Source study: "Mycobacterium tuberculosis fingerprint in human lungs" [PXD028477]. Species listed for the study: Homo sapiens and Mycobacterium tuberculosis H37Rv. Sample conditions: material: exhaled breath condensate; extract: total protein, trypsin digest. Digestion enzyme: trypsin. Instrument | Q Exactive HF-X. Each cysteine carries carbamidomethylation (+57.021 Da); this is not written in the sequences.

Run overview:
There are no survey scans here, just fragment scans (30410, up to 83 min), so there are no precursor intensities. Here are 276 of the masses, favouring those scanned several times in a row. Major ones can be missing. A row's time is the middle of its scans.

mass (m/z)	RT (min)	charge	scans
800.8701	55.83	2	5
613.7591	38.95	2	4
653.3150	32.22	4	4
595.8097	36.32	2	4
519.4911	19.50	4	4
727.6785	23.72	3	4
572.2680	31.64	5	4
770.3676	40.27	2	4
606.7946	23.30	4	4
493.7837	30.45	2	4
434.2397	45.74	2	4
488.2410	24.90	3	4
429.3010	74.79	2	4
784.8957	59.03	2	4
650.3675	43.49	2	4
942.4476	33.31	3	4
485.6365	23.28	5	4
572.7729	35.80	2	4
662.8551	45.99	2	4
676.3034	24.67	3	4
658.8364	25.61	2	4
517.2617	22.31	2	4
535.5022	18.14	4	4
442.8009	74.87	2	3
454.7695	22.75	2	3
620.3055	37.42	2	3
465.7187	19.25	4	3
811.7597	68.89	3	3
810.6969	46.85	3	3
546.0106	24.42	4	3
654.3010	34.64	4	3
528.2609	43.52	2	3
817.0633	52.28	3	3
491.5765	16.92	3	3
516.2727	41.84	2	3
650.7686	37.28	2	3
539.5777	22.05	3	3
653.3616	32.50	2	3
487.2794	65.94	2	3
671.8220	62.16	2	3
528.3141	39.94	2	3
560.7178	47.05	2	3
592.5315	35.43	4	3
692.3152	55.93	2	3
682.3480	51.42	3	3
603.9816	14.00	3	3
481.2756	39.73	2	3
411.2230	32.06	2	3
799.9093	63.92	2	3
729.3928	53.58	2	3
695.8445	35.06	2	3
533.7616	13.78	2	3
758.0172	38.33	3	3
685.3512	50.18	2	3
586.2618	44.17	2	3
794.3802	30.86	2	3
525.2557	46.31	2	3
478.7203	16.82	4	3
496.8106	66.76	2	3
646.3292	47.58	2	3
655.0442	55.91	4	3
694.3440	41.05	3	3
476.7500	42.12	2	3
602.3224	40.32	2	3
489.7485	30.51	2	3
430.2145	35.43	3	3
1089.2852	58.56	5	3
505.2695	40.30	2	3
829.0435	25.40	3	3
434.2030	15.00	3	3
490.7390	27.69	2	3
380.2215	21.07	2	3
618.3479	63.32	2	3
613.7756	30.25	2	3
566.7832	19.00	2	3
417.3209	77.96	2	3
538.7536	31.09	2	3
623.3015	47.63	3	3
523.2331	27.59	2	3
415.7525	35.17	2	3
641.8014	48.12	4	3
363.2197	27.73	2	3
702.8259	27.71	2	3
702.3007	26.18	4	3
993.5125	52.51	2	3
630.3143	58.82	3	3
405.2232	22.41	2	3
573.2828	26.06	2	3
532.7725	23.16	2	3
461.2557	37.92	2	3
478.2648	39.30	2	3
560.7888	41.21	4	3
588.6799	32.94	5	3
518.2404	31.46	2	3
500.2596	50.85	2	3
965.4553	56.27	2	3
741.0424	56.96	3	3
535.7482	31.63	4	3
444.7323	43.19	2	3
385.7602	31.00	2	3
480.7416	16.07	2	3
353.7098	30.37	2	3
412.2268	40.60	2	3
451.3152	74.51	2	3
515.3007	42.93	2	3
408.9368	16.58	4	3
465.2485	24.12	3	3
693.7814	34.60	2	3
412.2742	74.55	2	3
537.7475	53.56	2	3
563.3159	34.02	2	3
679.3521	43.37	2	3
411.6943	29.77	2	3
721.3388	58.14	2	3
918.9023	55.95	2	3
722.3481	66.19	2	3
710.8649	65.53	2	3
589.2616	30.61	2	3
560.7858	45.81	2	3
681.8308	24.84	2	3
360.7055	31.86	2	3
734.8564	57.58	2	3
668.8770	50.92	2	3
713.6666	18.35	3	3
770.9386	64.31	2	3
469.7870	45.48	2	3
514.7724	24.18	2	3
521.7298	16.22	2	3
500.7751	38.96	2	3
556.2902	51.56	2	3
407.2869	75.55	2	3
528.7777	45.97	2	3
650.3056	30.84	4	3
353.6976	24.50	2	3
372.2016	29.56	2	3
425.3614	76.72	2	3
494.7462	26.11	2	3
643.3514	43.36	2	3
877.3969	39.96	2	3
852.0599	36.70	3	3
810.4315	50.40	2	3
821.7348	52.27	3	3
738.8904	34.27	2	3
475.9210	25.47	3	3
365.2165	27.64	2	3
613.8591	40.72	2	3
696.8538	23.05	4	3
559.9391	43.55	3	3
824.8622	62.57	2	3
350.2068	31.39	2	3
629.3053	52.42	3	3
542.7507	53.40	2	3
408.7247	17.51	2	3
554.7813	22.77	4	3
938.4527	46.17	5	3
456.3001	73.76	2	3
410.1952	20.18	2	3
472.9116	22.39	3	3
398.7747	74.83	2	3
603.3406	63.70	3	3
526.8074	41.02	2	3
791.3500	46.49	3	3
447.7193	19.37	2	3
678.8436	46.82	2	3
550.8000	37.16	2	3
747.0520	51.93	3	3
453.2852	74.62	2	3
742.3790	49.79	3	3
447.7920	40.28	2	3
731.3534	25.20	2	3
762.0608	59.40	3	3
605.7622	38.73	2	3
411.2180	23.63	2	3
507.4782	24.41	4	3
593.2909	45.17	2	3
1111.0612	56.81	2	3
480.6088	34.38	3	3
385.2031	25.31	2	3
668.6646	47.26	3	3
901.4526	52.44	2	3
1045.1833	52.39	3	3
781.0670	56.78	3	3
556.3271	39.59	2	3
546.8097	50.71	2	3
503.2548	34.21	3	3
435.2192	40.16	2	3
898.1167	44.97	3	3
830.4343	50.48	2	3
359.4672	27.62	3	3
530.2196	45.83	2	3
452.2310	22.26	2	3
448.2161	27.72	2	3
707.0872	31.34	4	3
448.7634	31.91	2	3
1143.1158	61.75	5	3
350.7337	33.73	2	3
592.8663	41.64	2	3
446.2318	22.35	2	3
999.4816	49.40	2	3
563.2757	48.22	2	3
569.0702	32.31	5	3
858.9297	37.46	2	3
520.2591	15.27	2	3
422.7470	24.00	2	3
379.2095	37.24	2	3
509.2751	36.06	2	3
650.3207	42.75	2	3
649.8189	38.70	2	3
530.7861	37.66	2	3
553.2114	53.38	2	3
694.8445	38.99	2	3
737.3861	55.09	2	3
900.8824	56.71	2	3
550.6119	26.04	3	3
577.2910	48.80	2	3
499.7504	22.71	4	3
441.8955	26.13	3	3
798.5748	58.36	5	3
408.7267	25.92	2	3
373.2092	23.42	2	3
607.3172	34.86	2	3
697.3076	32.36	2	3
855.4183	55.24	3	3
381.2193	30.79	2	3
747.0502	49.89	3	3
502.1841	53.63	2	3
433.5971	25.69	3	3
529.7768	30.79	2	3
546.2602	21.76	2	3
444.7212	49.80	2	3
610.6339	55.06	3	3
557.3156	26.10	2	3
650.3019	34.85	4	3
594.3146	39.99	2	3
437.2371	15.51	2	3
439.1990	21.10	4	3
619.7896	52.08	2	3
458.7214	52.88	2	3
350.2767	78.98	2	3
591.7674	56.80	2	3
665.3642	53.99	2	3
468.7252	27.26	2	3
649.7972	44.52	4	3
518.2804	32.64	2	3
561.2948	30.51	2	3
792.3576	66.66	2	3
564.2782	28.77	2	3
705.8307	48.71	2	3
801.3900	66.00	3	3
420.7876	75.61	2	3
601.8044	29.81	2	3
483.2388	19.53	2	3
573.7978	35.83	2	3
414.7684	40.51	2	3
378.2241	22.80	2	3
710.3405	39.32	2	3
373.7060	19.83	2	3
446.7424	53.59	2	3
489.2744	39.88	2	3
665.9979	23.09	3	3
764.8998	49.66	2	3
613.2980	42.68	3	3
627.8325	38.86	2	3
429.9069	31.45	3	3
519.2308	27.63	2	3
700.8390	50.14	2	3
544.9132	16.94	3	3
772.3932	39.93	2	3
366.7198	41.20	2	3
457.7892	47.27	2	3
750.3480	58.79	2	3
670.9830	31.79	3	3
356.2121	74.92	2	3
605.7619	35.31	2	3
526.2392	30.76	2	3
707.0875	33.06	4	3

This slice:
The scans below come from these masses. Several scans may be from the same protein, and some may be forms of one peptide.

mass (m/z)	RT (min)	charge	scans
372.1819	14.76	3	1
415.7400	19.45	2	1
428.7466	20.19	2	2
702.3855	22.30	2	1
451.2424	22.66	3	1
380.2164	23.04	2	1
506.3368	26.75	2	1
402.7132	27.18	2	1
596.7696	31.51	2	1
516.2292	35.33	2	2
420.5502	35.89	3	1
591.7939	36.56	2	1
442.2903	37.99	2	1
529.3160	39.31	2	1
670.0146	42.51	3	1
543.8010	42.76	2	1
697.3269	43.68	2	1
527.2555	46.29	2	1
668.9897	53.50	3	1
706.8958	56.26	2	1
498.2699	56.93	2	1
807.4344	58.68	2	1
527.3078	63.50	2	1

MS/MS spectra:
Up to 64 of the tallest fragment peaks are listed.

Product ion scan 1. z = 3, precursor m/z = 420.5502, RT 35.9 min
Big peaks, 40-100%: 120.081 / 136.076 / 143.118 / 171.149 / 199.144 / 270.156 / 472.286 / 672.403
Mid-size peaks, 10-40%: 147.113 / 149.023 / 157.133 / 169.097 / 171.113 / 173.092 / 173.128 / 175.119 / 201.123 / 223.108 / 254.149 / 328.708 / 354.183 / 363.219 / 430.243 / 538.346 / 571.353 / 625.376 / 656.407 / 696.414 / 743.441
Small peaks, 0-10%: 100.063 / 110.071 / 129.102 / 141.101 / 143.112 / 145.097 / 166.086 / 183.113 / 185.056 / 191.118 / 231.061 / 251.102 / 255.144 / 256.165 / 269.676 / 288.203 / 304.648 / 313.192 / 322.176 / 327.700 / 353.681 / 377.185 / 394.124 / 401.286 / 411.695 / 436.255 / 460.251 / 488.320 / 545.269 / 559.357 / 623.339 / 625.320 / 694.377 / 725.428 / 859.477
Likeliest peptide: AVDDYASHLLR
Assignment confidence: 0.99
Assignments:
175.12	y1 +R
288.20	y2 +L
401.29	y3 +L
538.35	y4 +H
269.68	y4 2+
625.38	y5 +S
313.19	y5 2+
696.41	y6 +A
859.48	y7 +Y
430.24	y7 2+
545.27	y9 2+ +DD
171.11	b2 +AV
143.12	a2
394.12	internal DDY
110.07	H immonium
136.08	Y immonium

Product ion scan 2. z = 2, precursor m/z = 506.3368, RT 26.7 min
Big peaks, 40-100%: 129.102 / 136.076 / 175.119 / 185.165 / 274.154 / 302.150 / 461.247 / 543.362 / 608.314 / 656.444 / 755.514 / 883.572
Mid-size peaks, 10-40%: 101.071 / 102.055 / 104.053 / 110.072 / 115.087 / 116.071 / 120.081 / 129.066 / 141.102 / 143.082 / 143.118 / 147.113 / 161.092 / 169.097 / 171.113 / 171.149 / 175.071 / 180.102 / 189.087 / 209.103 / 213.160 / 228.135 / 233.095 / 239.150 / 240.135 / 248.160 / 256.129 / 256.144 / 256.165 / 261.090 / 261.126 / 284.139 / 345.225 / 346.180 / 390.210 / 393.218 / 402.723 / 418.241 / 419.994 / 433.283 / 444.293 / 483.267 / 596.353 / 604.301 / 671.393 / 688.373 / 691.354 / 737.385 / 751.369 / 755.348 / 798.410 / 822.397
Likeliest peptide: KQVLVVIGR
Assignment confidence: 0.99
Assignments:
175.12	y1 +R
345.23	y3 +IG
444.29	y4 +V
543.36	y5 +V
656.44	y6 +L
755.51	y7 +V
883.57	y8 +Q
239.15	b2-H2O
240.14	b2-NH3
101.07	Q immonium

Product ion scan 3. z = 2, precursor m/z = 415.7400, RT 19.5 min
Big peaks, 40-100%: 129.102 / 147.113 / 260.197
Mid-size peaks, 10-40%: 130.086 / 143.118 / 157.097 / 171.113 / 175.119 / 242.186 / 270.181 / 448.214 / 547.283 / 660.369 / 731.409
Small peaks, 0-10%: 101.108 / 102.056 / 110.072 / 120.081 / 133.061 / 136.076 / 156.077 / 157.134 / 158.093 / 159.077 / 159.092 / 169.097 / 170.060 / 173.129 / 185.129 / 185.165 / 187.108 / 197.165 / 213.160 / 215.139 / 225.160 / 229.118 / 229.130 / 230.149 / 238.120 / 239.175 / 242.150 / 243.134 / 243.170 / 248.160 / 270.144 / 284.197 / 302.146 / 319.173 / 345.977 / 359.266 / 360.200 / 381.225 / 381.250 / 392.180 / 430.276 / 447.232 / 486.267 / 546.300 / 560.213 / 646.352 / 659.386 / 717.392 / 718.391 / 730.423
Likeliest peptide: VALVEGSR
Assignment confidence: 0.99
Assignments:
175.12	y1 +R
319.17	y3 +GS
448.21	y4 +E
547.28	y5 +V
660.37	y6 +L
731.41	y7 +A
171.11	b2 +VA
284.20	b3 +L
158.09	y1-NH3
302.15	y3-NH3
143.12	a2
102.06	E immonium

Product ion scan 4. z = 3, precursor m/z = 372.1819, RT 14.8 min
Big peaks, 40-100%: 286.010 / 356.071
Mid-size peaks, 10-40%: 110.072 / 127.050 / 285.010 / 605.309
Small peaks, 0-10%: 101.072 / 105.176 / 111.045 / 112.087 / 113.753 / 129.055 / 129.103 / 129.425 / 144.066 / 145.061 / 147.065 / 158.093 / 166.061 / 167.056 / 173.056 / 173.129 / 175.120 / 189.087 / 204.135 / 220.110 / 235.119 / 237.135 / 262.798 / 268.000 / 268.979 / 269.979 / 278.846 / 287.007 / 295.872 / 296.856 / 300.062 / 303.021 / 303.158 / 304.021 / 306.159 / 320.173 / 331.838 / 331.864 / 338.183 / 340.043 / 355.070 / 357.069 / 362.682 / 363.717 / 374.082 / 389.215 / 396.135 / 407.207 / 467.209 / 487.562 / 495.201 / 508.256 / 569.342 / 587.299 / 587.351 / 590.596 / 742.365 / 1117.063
Likeliest peptide: GDTVHPTTMR
Assignment confidence: 0.99
Assignments:
175.12	y1 +R
306.16	y2 +M
407.21	y3 +T
508.26	y4 +T
605.31	y5 +P
303.16	y5 2+
742.37	y6 +H
173.06	b2 +GD
158.09	y1-NH3
587.30	y5-H2O
362.68	y6-H2O 2+
145.06	a2
320.17	internal TVH-H2O
338.18	internal TVH
110.07	H immonium
112.09	R-NH3 immonium

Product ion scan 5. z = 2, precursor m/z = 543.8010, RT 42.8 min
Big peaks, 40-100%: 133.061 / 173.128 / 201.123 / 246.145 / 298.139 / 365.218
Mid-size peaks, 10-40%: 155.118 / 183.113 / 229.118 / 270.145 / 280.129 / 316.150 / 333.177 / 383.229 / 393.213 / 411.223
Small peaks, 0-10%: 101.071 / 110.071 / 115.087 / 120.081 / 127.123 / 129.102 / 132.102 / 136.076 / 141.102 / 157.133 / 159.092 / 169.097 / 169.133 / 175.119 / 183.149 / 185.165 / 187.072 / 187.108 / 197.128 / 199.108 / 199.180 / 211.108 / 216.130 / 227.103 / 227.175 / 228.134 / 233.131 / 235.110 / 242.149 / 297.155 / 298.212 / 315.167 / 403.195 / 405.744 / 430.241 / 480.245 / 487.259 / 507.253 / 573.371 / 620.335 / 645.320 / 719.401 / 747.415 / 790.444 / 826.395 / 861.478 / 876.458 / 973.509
Likeliest peptide: IPEGFLTGPR
Assignment confidence: 0.60
Could also be: anything else (0.40)
Assignments:
175.12	y1 +R
430.24	y4 +TGP
747.42	y7 +GFL
876.46	y8 +E
973.51	y9 +P
487.26	y9 2+
183.15	a2
120.08	F immonium

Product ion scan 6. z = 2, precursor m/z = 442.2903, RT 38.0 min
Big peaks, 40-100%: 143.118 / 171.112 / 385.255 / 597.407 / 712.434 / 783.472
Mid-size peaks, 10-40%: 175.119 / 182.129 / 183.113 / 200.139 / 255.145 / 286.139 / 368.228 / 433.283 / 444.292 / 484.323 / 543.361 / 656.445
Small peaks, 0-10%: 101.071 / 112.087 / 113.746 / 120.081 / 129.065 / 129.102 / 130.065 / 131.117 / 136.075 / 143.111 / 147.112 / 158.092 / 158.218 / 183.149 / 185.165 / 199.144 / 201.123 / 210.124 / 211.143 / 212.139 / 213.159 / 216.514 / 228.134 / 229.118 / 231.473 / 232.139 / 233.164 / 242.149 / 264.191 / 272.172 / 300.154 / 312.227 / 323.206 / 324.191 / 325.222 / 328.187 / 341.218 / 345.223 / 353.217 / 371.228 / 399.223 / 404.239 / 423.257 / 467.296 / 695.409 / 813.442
Relative to scan 2, this peptide measures about 128.09 Da lighter. Recurring here: that scan's y1, y3, y4, y5 and y6.
Likeliest peptide: QVLVVIGR
Assignment confidence: 0.99
Assignments:
175.12	y1 +R
232.14	y2 +G
345.22	y3 +I
444.29	y4 +V
543.36	y5 +V
656.45	y6 +L
228.13	b2 +QV
341.22	b3 +L
158.09	y1-NH3
210.12	b2-H2O
323.21	b3-H2O
324.19	b3-NH3
423.26	b4-NH3
101.07	a1
200.14	a2
433.28	p-H2O 2+
312.23	internal VLV
112.09	R-NH3 immonium
Looks chimeric with: VADLVPIR (2+, m/z 441.77): b2 171.11, b3 286.14, y3 385.26, b4 399.22, y4 484.32, y5 597.41, y6 712.43, y7 783.47

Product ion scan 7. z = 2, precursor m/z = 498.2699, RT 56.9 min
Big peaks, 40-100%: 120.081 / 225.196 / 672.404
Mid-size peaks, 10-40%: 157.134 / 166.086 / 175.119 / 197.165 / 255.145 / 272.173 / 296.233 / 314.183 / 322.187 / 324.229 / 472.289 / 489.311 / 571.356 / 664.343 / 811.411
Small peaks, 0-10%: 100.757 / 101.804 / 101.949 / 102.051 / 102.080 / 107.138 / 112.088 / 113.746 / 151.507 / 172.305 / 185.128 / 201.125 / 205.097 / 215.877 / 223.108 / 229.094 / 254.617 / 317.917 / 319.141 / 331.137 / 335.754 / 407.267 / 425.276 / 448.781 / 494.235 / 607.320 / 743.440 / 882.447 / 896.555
Likeliest peptide: LAFGIGDFR
Assignment confidence: 0.99
Assignments:
175.12	y1 +R
322.19	y2 +F
494.24	y4 +GD
607.32	y5 +I
664.34	y6 +G
811.41	y7 +F
882.45	y8 +A
185.13	b2 +LA
314.18	b3-H2O
157.13	a2
112.09	R-NH3 immonium
120.08	F immonium

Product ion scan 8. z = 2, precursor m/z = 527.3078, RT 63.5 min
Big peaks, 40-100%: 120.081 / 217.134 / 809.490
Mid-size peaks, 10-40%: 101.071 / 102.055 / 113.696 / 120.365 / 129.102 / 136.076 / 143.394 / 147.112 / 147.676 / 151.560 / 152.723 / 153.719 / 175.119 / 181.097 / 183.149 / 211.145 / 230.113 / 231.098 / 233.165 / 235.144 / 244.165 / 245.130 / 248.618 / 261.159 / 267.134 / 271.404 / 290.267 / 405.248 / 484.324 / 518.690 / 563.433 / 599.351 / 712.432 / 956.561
Likeliest peptide: PFPLDLVPR
Assignment confidence: 0.99
Assignments:
175.12	y1 +R
484.32	y4 +LVP
599.35	y5 +D
712.43	y6 +L
809.49	y7 +P
405.25	y7 2+
956.56	y8 +F
245.13	b2 +PF
217.13	a2
183.15	internal PL-CO
211.15	internal PL
120.08	F immonium

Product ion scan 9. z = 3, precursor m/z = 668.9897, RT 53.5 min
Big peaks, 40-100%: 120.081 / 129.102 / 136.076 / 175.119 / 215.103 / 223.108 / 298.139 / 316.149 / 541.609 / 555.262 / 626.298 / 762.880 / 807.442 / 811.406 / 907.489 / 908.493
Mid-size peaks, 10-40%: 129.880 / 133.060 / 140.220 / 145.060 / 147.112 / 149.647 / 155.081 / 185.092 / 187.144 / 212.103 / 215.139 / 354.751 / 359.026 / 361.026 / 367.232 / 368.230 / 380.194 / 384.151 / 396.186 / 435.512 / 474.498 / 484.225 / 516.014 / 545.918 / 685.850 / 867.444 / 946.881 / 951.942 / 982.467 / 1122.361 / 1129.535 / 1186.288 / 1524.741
Likeliest peptide: DPNGPPGAGIFDQLAAHGDR
Assignment confidence: 0.99
Assignments:
175.12	y1 +R
484.23	y4 +HGD
555.26	y5 +A
626.30	y6 +A
867.44	y8 +QL
982.47	y9 +D
1129.54	y10 +F
1524.74	y15
762.88	y15 2+
811.41	y16 2+ +P
384.15	b4
185.09	a2
380.19	internal PPGAG
120.08	F immonium

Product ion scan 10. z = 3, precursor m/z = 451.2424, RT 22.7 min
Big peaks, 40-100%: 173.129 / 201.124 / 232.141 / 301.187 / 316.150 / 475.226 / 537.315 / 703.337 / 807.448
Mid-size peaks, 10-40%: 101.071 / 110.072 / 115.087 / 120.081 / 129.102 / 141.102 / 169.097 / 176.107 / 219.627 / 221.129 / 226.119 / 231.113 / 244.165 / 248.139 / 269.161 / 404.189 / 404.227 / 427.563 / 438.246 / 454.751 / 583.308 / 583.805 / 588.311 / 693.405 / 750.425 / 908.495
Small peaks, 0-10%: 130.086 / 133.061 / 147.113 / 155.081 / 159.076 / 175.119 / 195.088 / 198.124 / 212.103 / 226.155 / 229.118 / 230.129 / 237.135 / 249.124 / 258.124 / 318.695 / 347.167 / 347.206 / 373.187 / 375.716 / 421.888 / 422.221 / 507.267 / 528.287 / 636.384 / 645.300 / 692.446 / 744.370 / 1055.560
Likeliest peptide: APQFTGGGVVHGPK
Assignment confidence: 0.99
Assignments:
147.11	y1 +K
244.17	y2 +P
301.19	y3 +G
438.25	y4 +H
219.63	y4 2+
537.32	y5 +V
269.16	y5 2+
636.38	y6 +V
318.70	y6 2+
693.41	y7 +G
347.21	y7 2+
750.43	y8 +G
375.72	y8 2+
807.45	y9 +G
404.23	y9 2+
908.50	y10 +T
454.75	y10 2+
1055.56	y11 +F
528.29	y11 2+
427.56	y13 3+ +PQ
169.10	b2 +AP
129.10	y1-H2O
130.09	y1-NH3
226.16	y2-H2O
583.31	y12-H2O 2+
583.81	y12-NH3 2+
141.10	a2
155.08	internal GP
159.08	internal TG
195.09	internal HG
198.12	internal PQ-CO
221.13	internal FT-CO
226.12	internal PQ
231.11	internal FT-H2O
237.14	internal VH
249.12	internal FT
373.19	internal PQF
101.07	Q immonium
110.07	H immonium
120.08	F immonium

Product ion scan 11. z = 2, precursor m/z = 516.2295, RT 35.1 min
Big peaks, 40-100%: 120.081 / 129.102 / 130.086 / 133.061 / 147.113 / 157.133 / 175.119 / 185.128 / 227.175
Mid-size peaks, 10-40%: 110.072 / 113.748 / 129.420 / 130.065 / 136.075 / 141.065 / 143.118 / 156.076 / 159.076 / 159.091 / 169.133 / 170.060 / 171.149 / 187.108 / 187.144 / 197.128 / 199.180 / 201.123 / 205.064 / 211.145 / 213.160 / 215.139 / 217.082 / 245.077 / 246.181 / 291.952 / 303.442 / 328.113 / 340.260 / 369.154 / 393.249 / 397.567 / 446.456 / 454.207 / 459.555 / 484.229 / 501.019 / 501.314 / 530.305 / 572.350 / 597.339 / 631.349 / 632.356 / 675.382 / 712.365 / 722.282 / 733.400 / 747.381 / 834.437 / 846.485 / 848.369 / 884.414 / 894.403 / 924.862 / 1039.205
Likeliest peptide: M(+15.99)GDDGFFVK
Assignment confidence: 0.99
Assignments:
147.11	y1 +K
246.18	y2 +V
393.25	y3 +F
597.34	y5 +GF
712.37	y6 +D
884.41	y8 +GD
205.06	b2 +M(+15.99)G
129.10	y1-H2O
130.09	y1-NH3
141.07	b2-CH4SO
722.28	b7-CH4SO
484.23	p-CH4SO 2+
120.08	F immonium

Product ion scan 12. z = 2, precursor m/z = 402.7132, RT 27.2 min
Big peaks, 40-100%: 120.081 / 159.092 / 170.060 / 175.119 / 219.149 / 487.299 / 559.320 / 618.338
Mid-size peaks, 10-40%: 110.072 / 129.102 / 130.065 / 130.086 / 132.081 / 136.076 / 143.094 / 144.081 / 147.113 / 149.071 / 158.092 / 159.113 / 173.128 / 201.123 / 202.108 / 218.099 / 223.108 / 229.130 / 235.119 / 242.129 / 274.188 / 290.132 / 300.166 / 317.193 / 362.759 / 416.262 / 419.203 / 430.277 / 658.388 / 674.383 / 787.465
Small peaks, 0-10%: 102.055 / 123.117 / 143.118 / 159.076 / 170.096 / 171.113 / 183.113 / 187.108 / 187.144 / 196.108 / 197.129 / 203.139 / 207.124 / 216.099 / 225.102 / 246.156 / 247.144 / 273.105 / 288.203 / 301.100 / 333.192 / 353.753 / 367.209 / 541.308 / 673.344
Likeliest peptide: WMAVAAR
Assignment confidence: 0.99
Assignments:
175.12	y1 +R
246.16	y2 +A
317.19	y3 +A
416.26	y4 +V
487.30	y5 +A
618.34	y6 +M
158.09	y1-NH3
229.13	y2-NH3
300.17	y3-NH3
290.13	a2
159.09	W immonium

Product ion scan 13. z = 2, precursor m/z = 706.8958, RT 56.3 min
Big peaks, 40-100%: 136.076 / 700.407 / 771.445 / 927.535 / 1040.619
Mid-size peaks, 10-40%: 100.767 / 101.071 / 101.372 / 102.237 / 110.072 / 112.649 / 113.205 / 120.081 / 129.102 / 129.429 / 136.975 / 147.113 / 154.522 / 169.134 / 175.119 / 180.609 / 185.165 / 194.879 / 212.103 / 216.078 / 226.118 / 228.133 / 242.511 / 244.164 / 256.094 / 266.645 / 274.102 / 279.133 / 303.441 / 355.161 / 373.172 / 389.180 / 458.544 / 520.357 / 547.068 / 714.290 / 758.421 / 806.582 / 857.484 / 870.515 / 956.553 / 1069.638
Likeliest peptide: ADSVLGVAGLVNAAR
Assignment confidence: 0.99
Assignments:
175.12	y1 +R
700.41	y7
771.45	y8 +A
870.52	y9 +V
927.54	y10 +G
1040.62	y11 +L
274.10	b3 +ADS
373.17	b4 +V
256.09	b3-H2O
355.16	b4-H2O
228.13	internal GVA

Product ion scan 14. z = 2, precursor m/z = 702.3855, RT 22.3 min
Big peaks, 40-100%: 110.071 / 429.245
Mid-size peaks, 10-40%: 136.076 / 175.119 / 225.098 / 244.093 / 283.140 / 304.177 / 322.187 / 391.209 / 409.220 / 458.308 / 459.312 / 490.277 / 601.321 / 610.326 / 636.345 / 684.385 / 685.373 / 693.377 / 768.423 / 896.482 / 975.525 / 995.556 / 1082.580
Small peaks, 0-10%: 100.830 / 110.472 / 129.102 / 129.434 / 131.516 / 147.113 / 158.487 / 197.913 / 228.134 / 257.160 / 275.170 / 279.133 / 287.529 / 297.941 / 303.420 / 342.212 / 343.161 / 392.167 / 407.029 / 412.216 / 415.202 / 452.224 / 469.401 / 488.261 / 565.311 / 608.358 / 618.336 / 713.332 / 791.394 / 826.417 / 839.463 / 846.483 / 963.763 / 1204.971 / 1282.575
Likeliest peptide: ALHSVGAPLEPGQK
Assignment confidence: 0.99
Assignments:
147.11	y1 +K
275.17	y2 +Q
429.25	y4 +PG
768.42	y7 +PLE
839.46	y8 +A
896.48	y9 +G
995.56	y10 +V
1082.58	y11 +S
610.33	y12 2+ +H
322.19	b3 +ALH
409.22	b4 +S
565.31	b6 +VG
636.35	b7 +A
846.48	b9 +PL
975.53	b10 +E
488.26	b10 2+
129.10	y1-H2O
257.16	y2-H2O
412.22	y4-NH3
601.32	y12-H2O 2+
304.18	b3-H2O
391.21	b4-H2O
490.28	b5-H2O
618.34	b7-H2O
693.38	p-H2O 2+
225.10	internal HS
228.13	internal VGA
283.14	internal PGQ
110.07	H immonium

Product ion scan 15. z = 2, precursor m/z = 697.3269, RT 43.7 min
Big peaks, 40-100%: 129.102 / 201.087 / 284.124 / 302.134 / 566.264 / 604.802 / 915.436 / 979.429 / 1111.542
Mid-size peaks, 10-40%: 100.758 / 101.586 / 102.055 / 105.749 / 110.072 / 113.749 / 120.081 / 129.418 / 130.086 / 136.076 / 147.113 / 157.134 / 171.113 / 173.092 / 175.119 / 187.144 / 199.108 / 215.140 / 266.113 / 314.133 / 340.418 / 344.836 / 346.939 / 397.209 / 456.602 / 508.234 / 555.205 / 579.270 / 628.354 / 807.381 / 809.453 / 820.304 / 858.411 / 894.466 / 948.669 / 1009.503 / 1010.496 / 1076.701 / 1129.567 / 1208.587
Likeliest peptide: AETLGDDIAWM(+15.99)R
Assignment confidence: 0.99
Assignments:
175.12	y1 +R
508.23	y3 +WM(+15.99)
579.27	y4 +A
807.38	y6 +DI
979.43	y8 +GD
201.09	b2 +AE
302.13	b3 +T
628.35	y5-CH4SO
858.41	y7-CH4SO
915.44	y8-CH4SO
1129.57	y10-CH4SO
284.12	b3-H2O
397.21	b4-H2O
173.09	a2
102.06	E immonium

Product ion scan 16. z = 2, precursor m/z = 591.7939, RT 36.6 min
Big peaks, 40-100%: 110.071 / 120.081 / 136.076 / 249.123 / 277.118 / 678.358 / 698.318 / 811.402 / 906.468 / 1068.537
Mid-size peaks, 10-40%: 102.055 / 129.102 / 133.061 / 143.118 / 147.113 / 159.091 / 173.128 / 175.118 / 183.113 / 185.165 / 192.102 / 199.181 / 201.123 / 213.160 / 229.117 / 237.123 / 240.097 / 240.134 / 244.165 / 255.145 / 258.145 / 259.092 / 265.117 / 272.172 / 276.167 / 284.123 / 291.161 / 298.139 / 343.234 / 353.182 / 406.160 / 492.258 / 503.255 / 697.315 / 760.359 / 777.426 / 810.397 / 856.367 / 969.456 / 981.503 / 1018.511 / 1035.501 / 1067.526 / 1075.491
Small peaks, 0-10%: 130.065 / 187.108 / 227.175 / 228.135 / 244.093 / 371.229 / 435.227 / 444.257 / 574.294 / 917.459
Likeliest peptide: FEEVSVGYPR
Assignment confidence: 0.99
Assignments:
175.12	y1 +R
272.17	y2 +P
492.26	y4 +GY
678.36	y6 +SV
777.43	y7 +V
906.47	y8 +E
1035.50	y9 +E
277.12	b2 +FE
406.16	b3 +E
255.15	y2-NH3
574.29	y5-NH3
249.12	a2
102.06	E immonium
120.08	F immonium
136.08	Y immonium
Looks chimeric with: ISGLIYEETR (2+, m/z 590.81): b2 201.12, b3 258.15, y2 276.17, b4 371.23, y5 697.32, y6 810.40

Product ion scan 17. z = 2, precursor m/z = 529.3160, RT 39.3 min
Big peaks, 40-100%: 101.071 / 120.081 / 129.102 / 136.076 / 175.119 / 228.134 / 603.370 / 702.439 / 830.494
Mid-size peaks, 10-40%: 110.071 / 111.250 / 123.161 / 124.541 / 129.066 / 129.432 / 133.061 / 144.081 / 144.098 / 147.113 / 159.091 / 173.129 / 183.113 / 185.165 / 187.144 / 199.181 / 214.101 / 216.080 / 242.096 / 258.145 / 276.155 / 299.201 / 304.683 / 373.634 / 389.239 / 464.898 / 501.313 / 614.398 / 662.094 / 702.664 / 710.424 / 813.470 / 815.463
Likeliest peptide: AGVQVTLLEK
Assignment confidence: 0.98
Assignments:
147.11	y1 +K
276.16	y2 +E
389.24	y3 +L
603.37	y5 +TL
702.44	y6 +V
830.49	y7 +Q
129.07	b2 +AG
228.13	b3 +V
129.10	y1-H2O
258.15	y2-H2O
813.47	y7-NH3
101.07	a2

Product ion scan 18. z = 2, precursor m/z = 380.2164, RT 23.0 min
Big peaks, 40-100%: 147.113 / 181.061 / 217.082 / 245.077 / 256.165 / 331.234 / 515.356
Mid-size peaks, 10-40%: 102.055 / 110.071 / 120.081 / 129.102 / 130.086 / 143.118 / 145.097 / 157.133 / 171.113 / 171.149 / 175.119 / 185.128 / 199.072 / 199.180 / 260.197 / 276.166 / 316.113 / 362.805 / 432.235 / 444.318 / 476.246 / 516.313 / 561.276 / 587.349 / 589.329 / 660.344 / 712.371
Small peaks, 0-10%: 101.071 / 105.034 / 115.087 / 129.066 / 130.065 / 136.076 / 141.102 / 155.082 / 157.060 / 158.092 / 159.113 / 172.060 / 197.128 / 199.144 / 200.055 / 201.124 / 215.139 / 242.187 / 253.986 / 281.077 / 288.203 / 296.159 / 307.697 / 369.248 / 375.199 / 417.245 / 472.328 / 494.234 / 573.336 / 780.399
Likeliest peptide: DEAIALK
Assignment confidence: 0.99
Assignments:
147.11	y1 +K
260.20	y2 +L
331.23	y3 +A
444.32	y4 +I
515.36	y5 +A
245.08	b2 +DE
316.11	b3 +A
129.10	y1-H2O
130.09	y1-NH3
242.19	y2-H2O
217.08	a2
256.17	internal AIA
369.25	internal AIAL
102.06	E immonium

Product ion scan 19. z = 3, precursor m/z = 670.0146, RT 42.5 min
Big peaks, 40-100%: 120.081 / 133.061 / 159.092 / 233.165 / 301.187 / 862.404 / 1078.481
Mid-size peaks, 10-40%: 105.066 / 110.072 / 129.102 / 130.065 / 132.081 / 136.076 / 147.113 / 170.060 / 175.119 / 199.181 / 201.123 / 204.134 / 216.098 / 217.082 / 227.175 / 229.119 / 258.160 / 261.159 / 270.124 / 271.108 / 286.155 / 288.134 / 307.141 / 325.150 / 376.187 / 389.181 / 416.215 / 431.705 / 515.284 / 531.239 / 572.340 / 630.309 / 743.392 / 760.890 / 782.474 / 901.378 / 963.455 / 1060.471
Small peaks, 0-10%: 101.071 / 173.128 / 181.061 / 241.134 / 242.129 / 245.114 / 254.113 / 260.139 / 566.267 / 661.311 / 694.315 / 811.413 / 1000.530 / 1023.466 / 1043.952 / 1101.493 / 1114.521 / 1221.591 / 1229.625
Likeliest peptide: WTVTPGHSAAGTVIDVDPGK
Assignment confidence: 0.90
Assignments:
147.11	y1 +K
204.13	y2 +G
301.19	y3 +P
416.22	y4 +D
515.28	y5 +V
630.31	y6 +D
743.39	y7 +I
1000.53	y10 +GTV
760.89	y16 2+
811.41	y17 2+ +T
288.13	b2 +WT
129.10	y1-H2O
307.14	y6-NH3 2+
270.12	b2-H2O
260.14	a2
110.07	H immonium
159.09	W immonium
Looks chimeric with: FLDTPAEQFDR (2+, m/z 669.82): y1 175.12, b2 261.16, b3 376.19, y5 694.32, y7 862.40, y8 963.46, y9 1078.48

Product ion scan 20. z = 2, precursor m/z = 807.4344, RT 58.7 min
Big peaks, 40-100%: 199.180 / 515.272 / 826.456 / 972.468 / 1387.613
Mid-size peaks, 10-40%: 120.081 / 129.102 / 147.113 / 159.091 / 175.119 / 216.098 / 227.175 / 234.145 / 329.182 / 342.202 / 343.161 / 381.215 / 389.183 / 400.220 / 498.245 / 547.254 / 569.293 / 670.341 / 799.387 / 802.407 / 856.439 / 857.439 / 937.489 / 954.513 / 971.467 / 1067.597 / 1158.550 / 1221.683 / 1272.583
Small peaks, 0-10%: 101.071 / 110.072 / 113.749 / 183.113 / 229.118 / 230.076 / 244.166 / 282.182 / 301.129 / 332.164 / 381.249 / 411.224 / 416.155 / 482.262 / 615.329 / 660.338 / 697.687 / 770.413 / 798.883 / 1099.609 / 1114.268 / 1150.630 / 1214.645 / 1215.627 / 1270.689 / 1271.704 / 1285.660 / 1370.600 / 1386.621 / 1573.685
Likeliest peptide: TNLAM(+15.99)LQPTIPGWR
Assignment confidence: 0.90
Assignments:
175.12	y1 +R
515.27	y4 +PGW
826.46	y7 +PTI
954.51	y8 +Q
1067.60	y9 +L
1214.65	y10 +M(+15.99)
1285.66	y11 +A
216.10	b2 +TN
329.18	b3 +L
400.22	b4 +A
547.25	b5 +M(+15.99)
660.34	b6 +L
498.25	y4-NH3
937.49	y8-NH3
1150.63	y10-CH4SO
332.16	internal LAM(+15.99)
389.18	internal M(+15.99)LQ
101.07	Q immonium
159.09	W immonium
Looks chimeric with: LLDNWDSVTSTFSK (2+, m/z 806.90): y1 147.11, b2 227.18, y2 234.15, b3 342.20, y3 381.22, y4 482.26, y5 569.29, y6 670.34, y8 856.44, y9 971.47, y12 1386.62

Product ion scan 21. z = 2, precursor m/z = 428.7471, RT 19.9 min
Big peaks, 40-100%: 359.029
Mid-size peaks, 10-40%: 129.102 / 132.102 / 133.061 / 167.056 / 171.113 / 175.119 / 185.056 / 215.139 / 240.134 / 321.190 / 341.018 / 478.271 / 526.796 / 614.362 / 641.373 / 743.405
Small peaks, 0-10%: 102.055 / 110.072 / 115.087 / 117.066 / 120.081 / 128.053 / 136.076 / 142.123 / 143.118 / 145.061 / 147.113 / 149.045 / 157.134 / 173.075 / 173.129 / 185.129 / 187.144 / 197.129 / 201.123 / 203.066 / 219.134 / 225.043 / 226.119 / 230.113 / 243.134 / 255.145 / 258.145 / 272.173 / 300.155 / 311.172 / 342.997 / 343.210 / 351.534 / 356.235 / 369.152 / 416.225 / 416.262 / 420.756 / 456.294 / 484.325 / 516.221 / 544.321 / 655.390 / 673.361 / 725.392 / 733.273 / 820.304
Likeliest peptide: IEGTLAPR
Assignment confidence: 0.99
Assignments:
175.12	y1 +R
272.17	y2 +P
343.21	y3 +A
456.29	y4 +L
614.36	y6 +GT
743.41	y7 +E
243.13	b2 +IE
300.16	b3 +G
255.15	y2-NH3
725.39	y7-H2O
215.14	a2
102.06	E immonium

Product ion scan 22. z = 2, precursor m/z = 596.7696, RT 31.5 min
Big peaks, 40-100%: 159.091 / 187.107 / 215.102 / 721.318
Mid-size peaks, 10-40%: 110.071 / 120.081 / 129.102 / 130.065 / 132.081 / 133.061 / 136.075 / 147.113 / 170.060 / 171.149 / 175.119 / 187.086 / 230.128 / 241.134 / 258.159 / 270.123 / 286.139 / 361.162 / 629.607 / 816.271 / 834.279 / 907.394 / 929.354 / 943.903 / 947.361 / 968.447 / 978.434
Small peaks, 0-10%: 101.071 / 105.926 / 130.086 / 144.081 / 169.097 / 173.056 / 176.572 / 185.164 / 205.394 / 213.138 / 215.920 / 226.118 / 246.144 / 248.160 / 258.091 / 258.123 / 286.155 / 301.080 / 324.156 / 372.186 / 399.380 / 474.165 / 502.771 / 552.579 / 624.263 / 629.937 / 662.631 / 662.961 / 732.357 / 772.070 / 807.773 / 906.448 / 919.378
Likeliest peptide: DVAWPCSETK
Assignment confidence: 0.99
Assignments:
147.11	y1 +K
248.16	y2 +T
624.26	y5 +CSE
721.32	y6 +P
361.16	y6 2+
907.39	y7 +W
978.43	y8 +A
215.10	b2 +DV
286.14	b3 +A
129.10	y1-H2O
130.09	y1-NH3
187.11	a2
474.17	internal PCSE
159.09	W immonium

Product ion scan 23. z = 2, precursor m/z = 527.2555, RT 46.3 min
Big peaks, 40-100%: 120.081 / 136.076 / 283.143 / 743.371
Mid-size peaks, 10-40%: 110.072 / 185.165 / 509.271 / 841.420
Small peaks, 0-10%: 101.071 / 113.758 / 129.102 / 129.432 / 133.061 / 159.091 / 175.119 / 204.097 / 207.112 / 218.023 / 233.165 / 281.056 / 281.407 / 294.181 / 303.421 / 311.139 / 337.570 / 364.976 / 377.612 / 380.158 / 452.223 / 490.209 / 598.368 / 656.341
Likeliest peptide: FYSFSQFK
Assignment confidence: 0.80
Could also be: anything else (0.20)
Assignments:
294.18	y2 +FK
509.27	y4 +SQ
656.34	y5 +F
743.37	y6 +S
311.14	b2 +FY
129.10	y1-H2O
380.16	b3-H2O
283.14	a2
101.07	Q immonium
120.08	F immonium
136.08	Y immonium

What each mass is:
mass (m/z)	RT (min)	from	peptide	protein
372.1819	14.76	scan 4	GDTVHPTTMR	Probable oxidoreductase (O65936)
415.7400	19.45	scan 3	VALVEGSR	Rv2411c
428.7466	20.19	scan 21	IEGTLAPR	Rv2411c
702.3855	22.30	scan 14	ALHSVGAPLEPGQK	pckG
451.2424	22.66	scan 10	APQFTGGGVVHGPK	rplD
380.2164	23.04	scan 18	DEAIALK	cmaA2
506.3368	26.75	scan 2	KQVLVVIGR	rplD
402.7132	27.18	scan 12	WMAVAAR	Probable transcriptional regulatory protein (Possibly ArsR-family) (O53773)
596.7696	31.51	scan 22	DVAWPCSETK	pckG
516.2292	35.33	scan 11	M(+15.99)GDDGFFVK	pckG
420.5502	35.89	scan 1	AVDDYASHLLR	Rv2411c
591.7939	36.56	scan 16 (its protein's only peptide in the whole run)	FEEVSVGYPR	pptH (rests on one peptide)
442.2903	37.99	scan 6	QVLVVIGR	rplD
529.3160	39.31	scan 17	AGVQVTLLEK	Probable oxidoreductase (O65936)
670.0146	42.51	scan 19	WTVTPGHSAAGTVIDVDPGK	Probable transcriptional regulatory protein (Possibly ArsR-family) (O53773)
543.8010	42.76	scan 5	IPEGFLTGPR (uncertain)	Probable membrane protein (P71787), if the peptide is right
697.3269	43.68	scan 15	AETLGDDIAWM(+15.99)R	pckG
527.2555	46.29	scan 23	FYSFSQFK (uncertain)	nadE, if the peptide is right
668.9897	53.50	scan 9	DPNGPPGAGIFDQLAAHGDR	Probable membrane protein (P71787)
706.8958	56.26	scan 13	ADSVLGVAGLVNAAR	Rv2411c
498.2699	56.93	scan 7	LAFGIGDFR	Conserved protein (I6YF40)
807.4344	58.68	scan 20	TNLAM(+15.99)LQPTIPGWR	pckG
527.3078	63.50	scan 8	PFPLDLVPR	Rv2411c

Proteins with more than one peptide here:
- Scans 1, 3, 8, 13 and 21: 5 peptides of Uncharacterized protein Rv2411c (Rv2411c, P9WLA9). These scans cover residues 93-101, 220-230, 314-328, 443-450 and 475-482 of its 551 residues.
- Scans 2, 6 and 10: 3 peptides of Large ribosomal subunit protein uL4 (rplD, P9WH85). These scans cover residues 87-100 and 158-166 of its 223 residues.
- Scans 4 and 17: 2 peptides of Probable oxidoreductase (Rv1751, O65936). These scans cover residues 74-83 and 93-102 of its 460 residues.
- Scans 11, 14, 15, 20 and 22: 5 peptides of Phosphoenolpyruvate carboxykinase [GTP] (pckG, P9WIH3). These scans cover residues 170-202 and 276-301 of its 606 residues.
- Scans 12 and 19: 2 peptides of Probable transcriptional regulatory protein (Possibly ArsR-family) (Rv0576, O53773). These scans cover residues 131-137 and 148-167 of its 434 residues.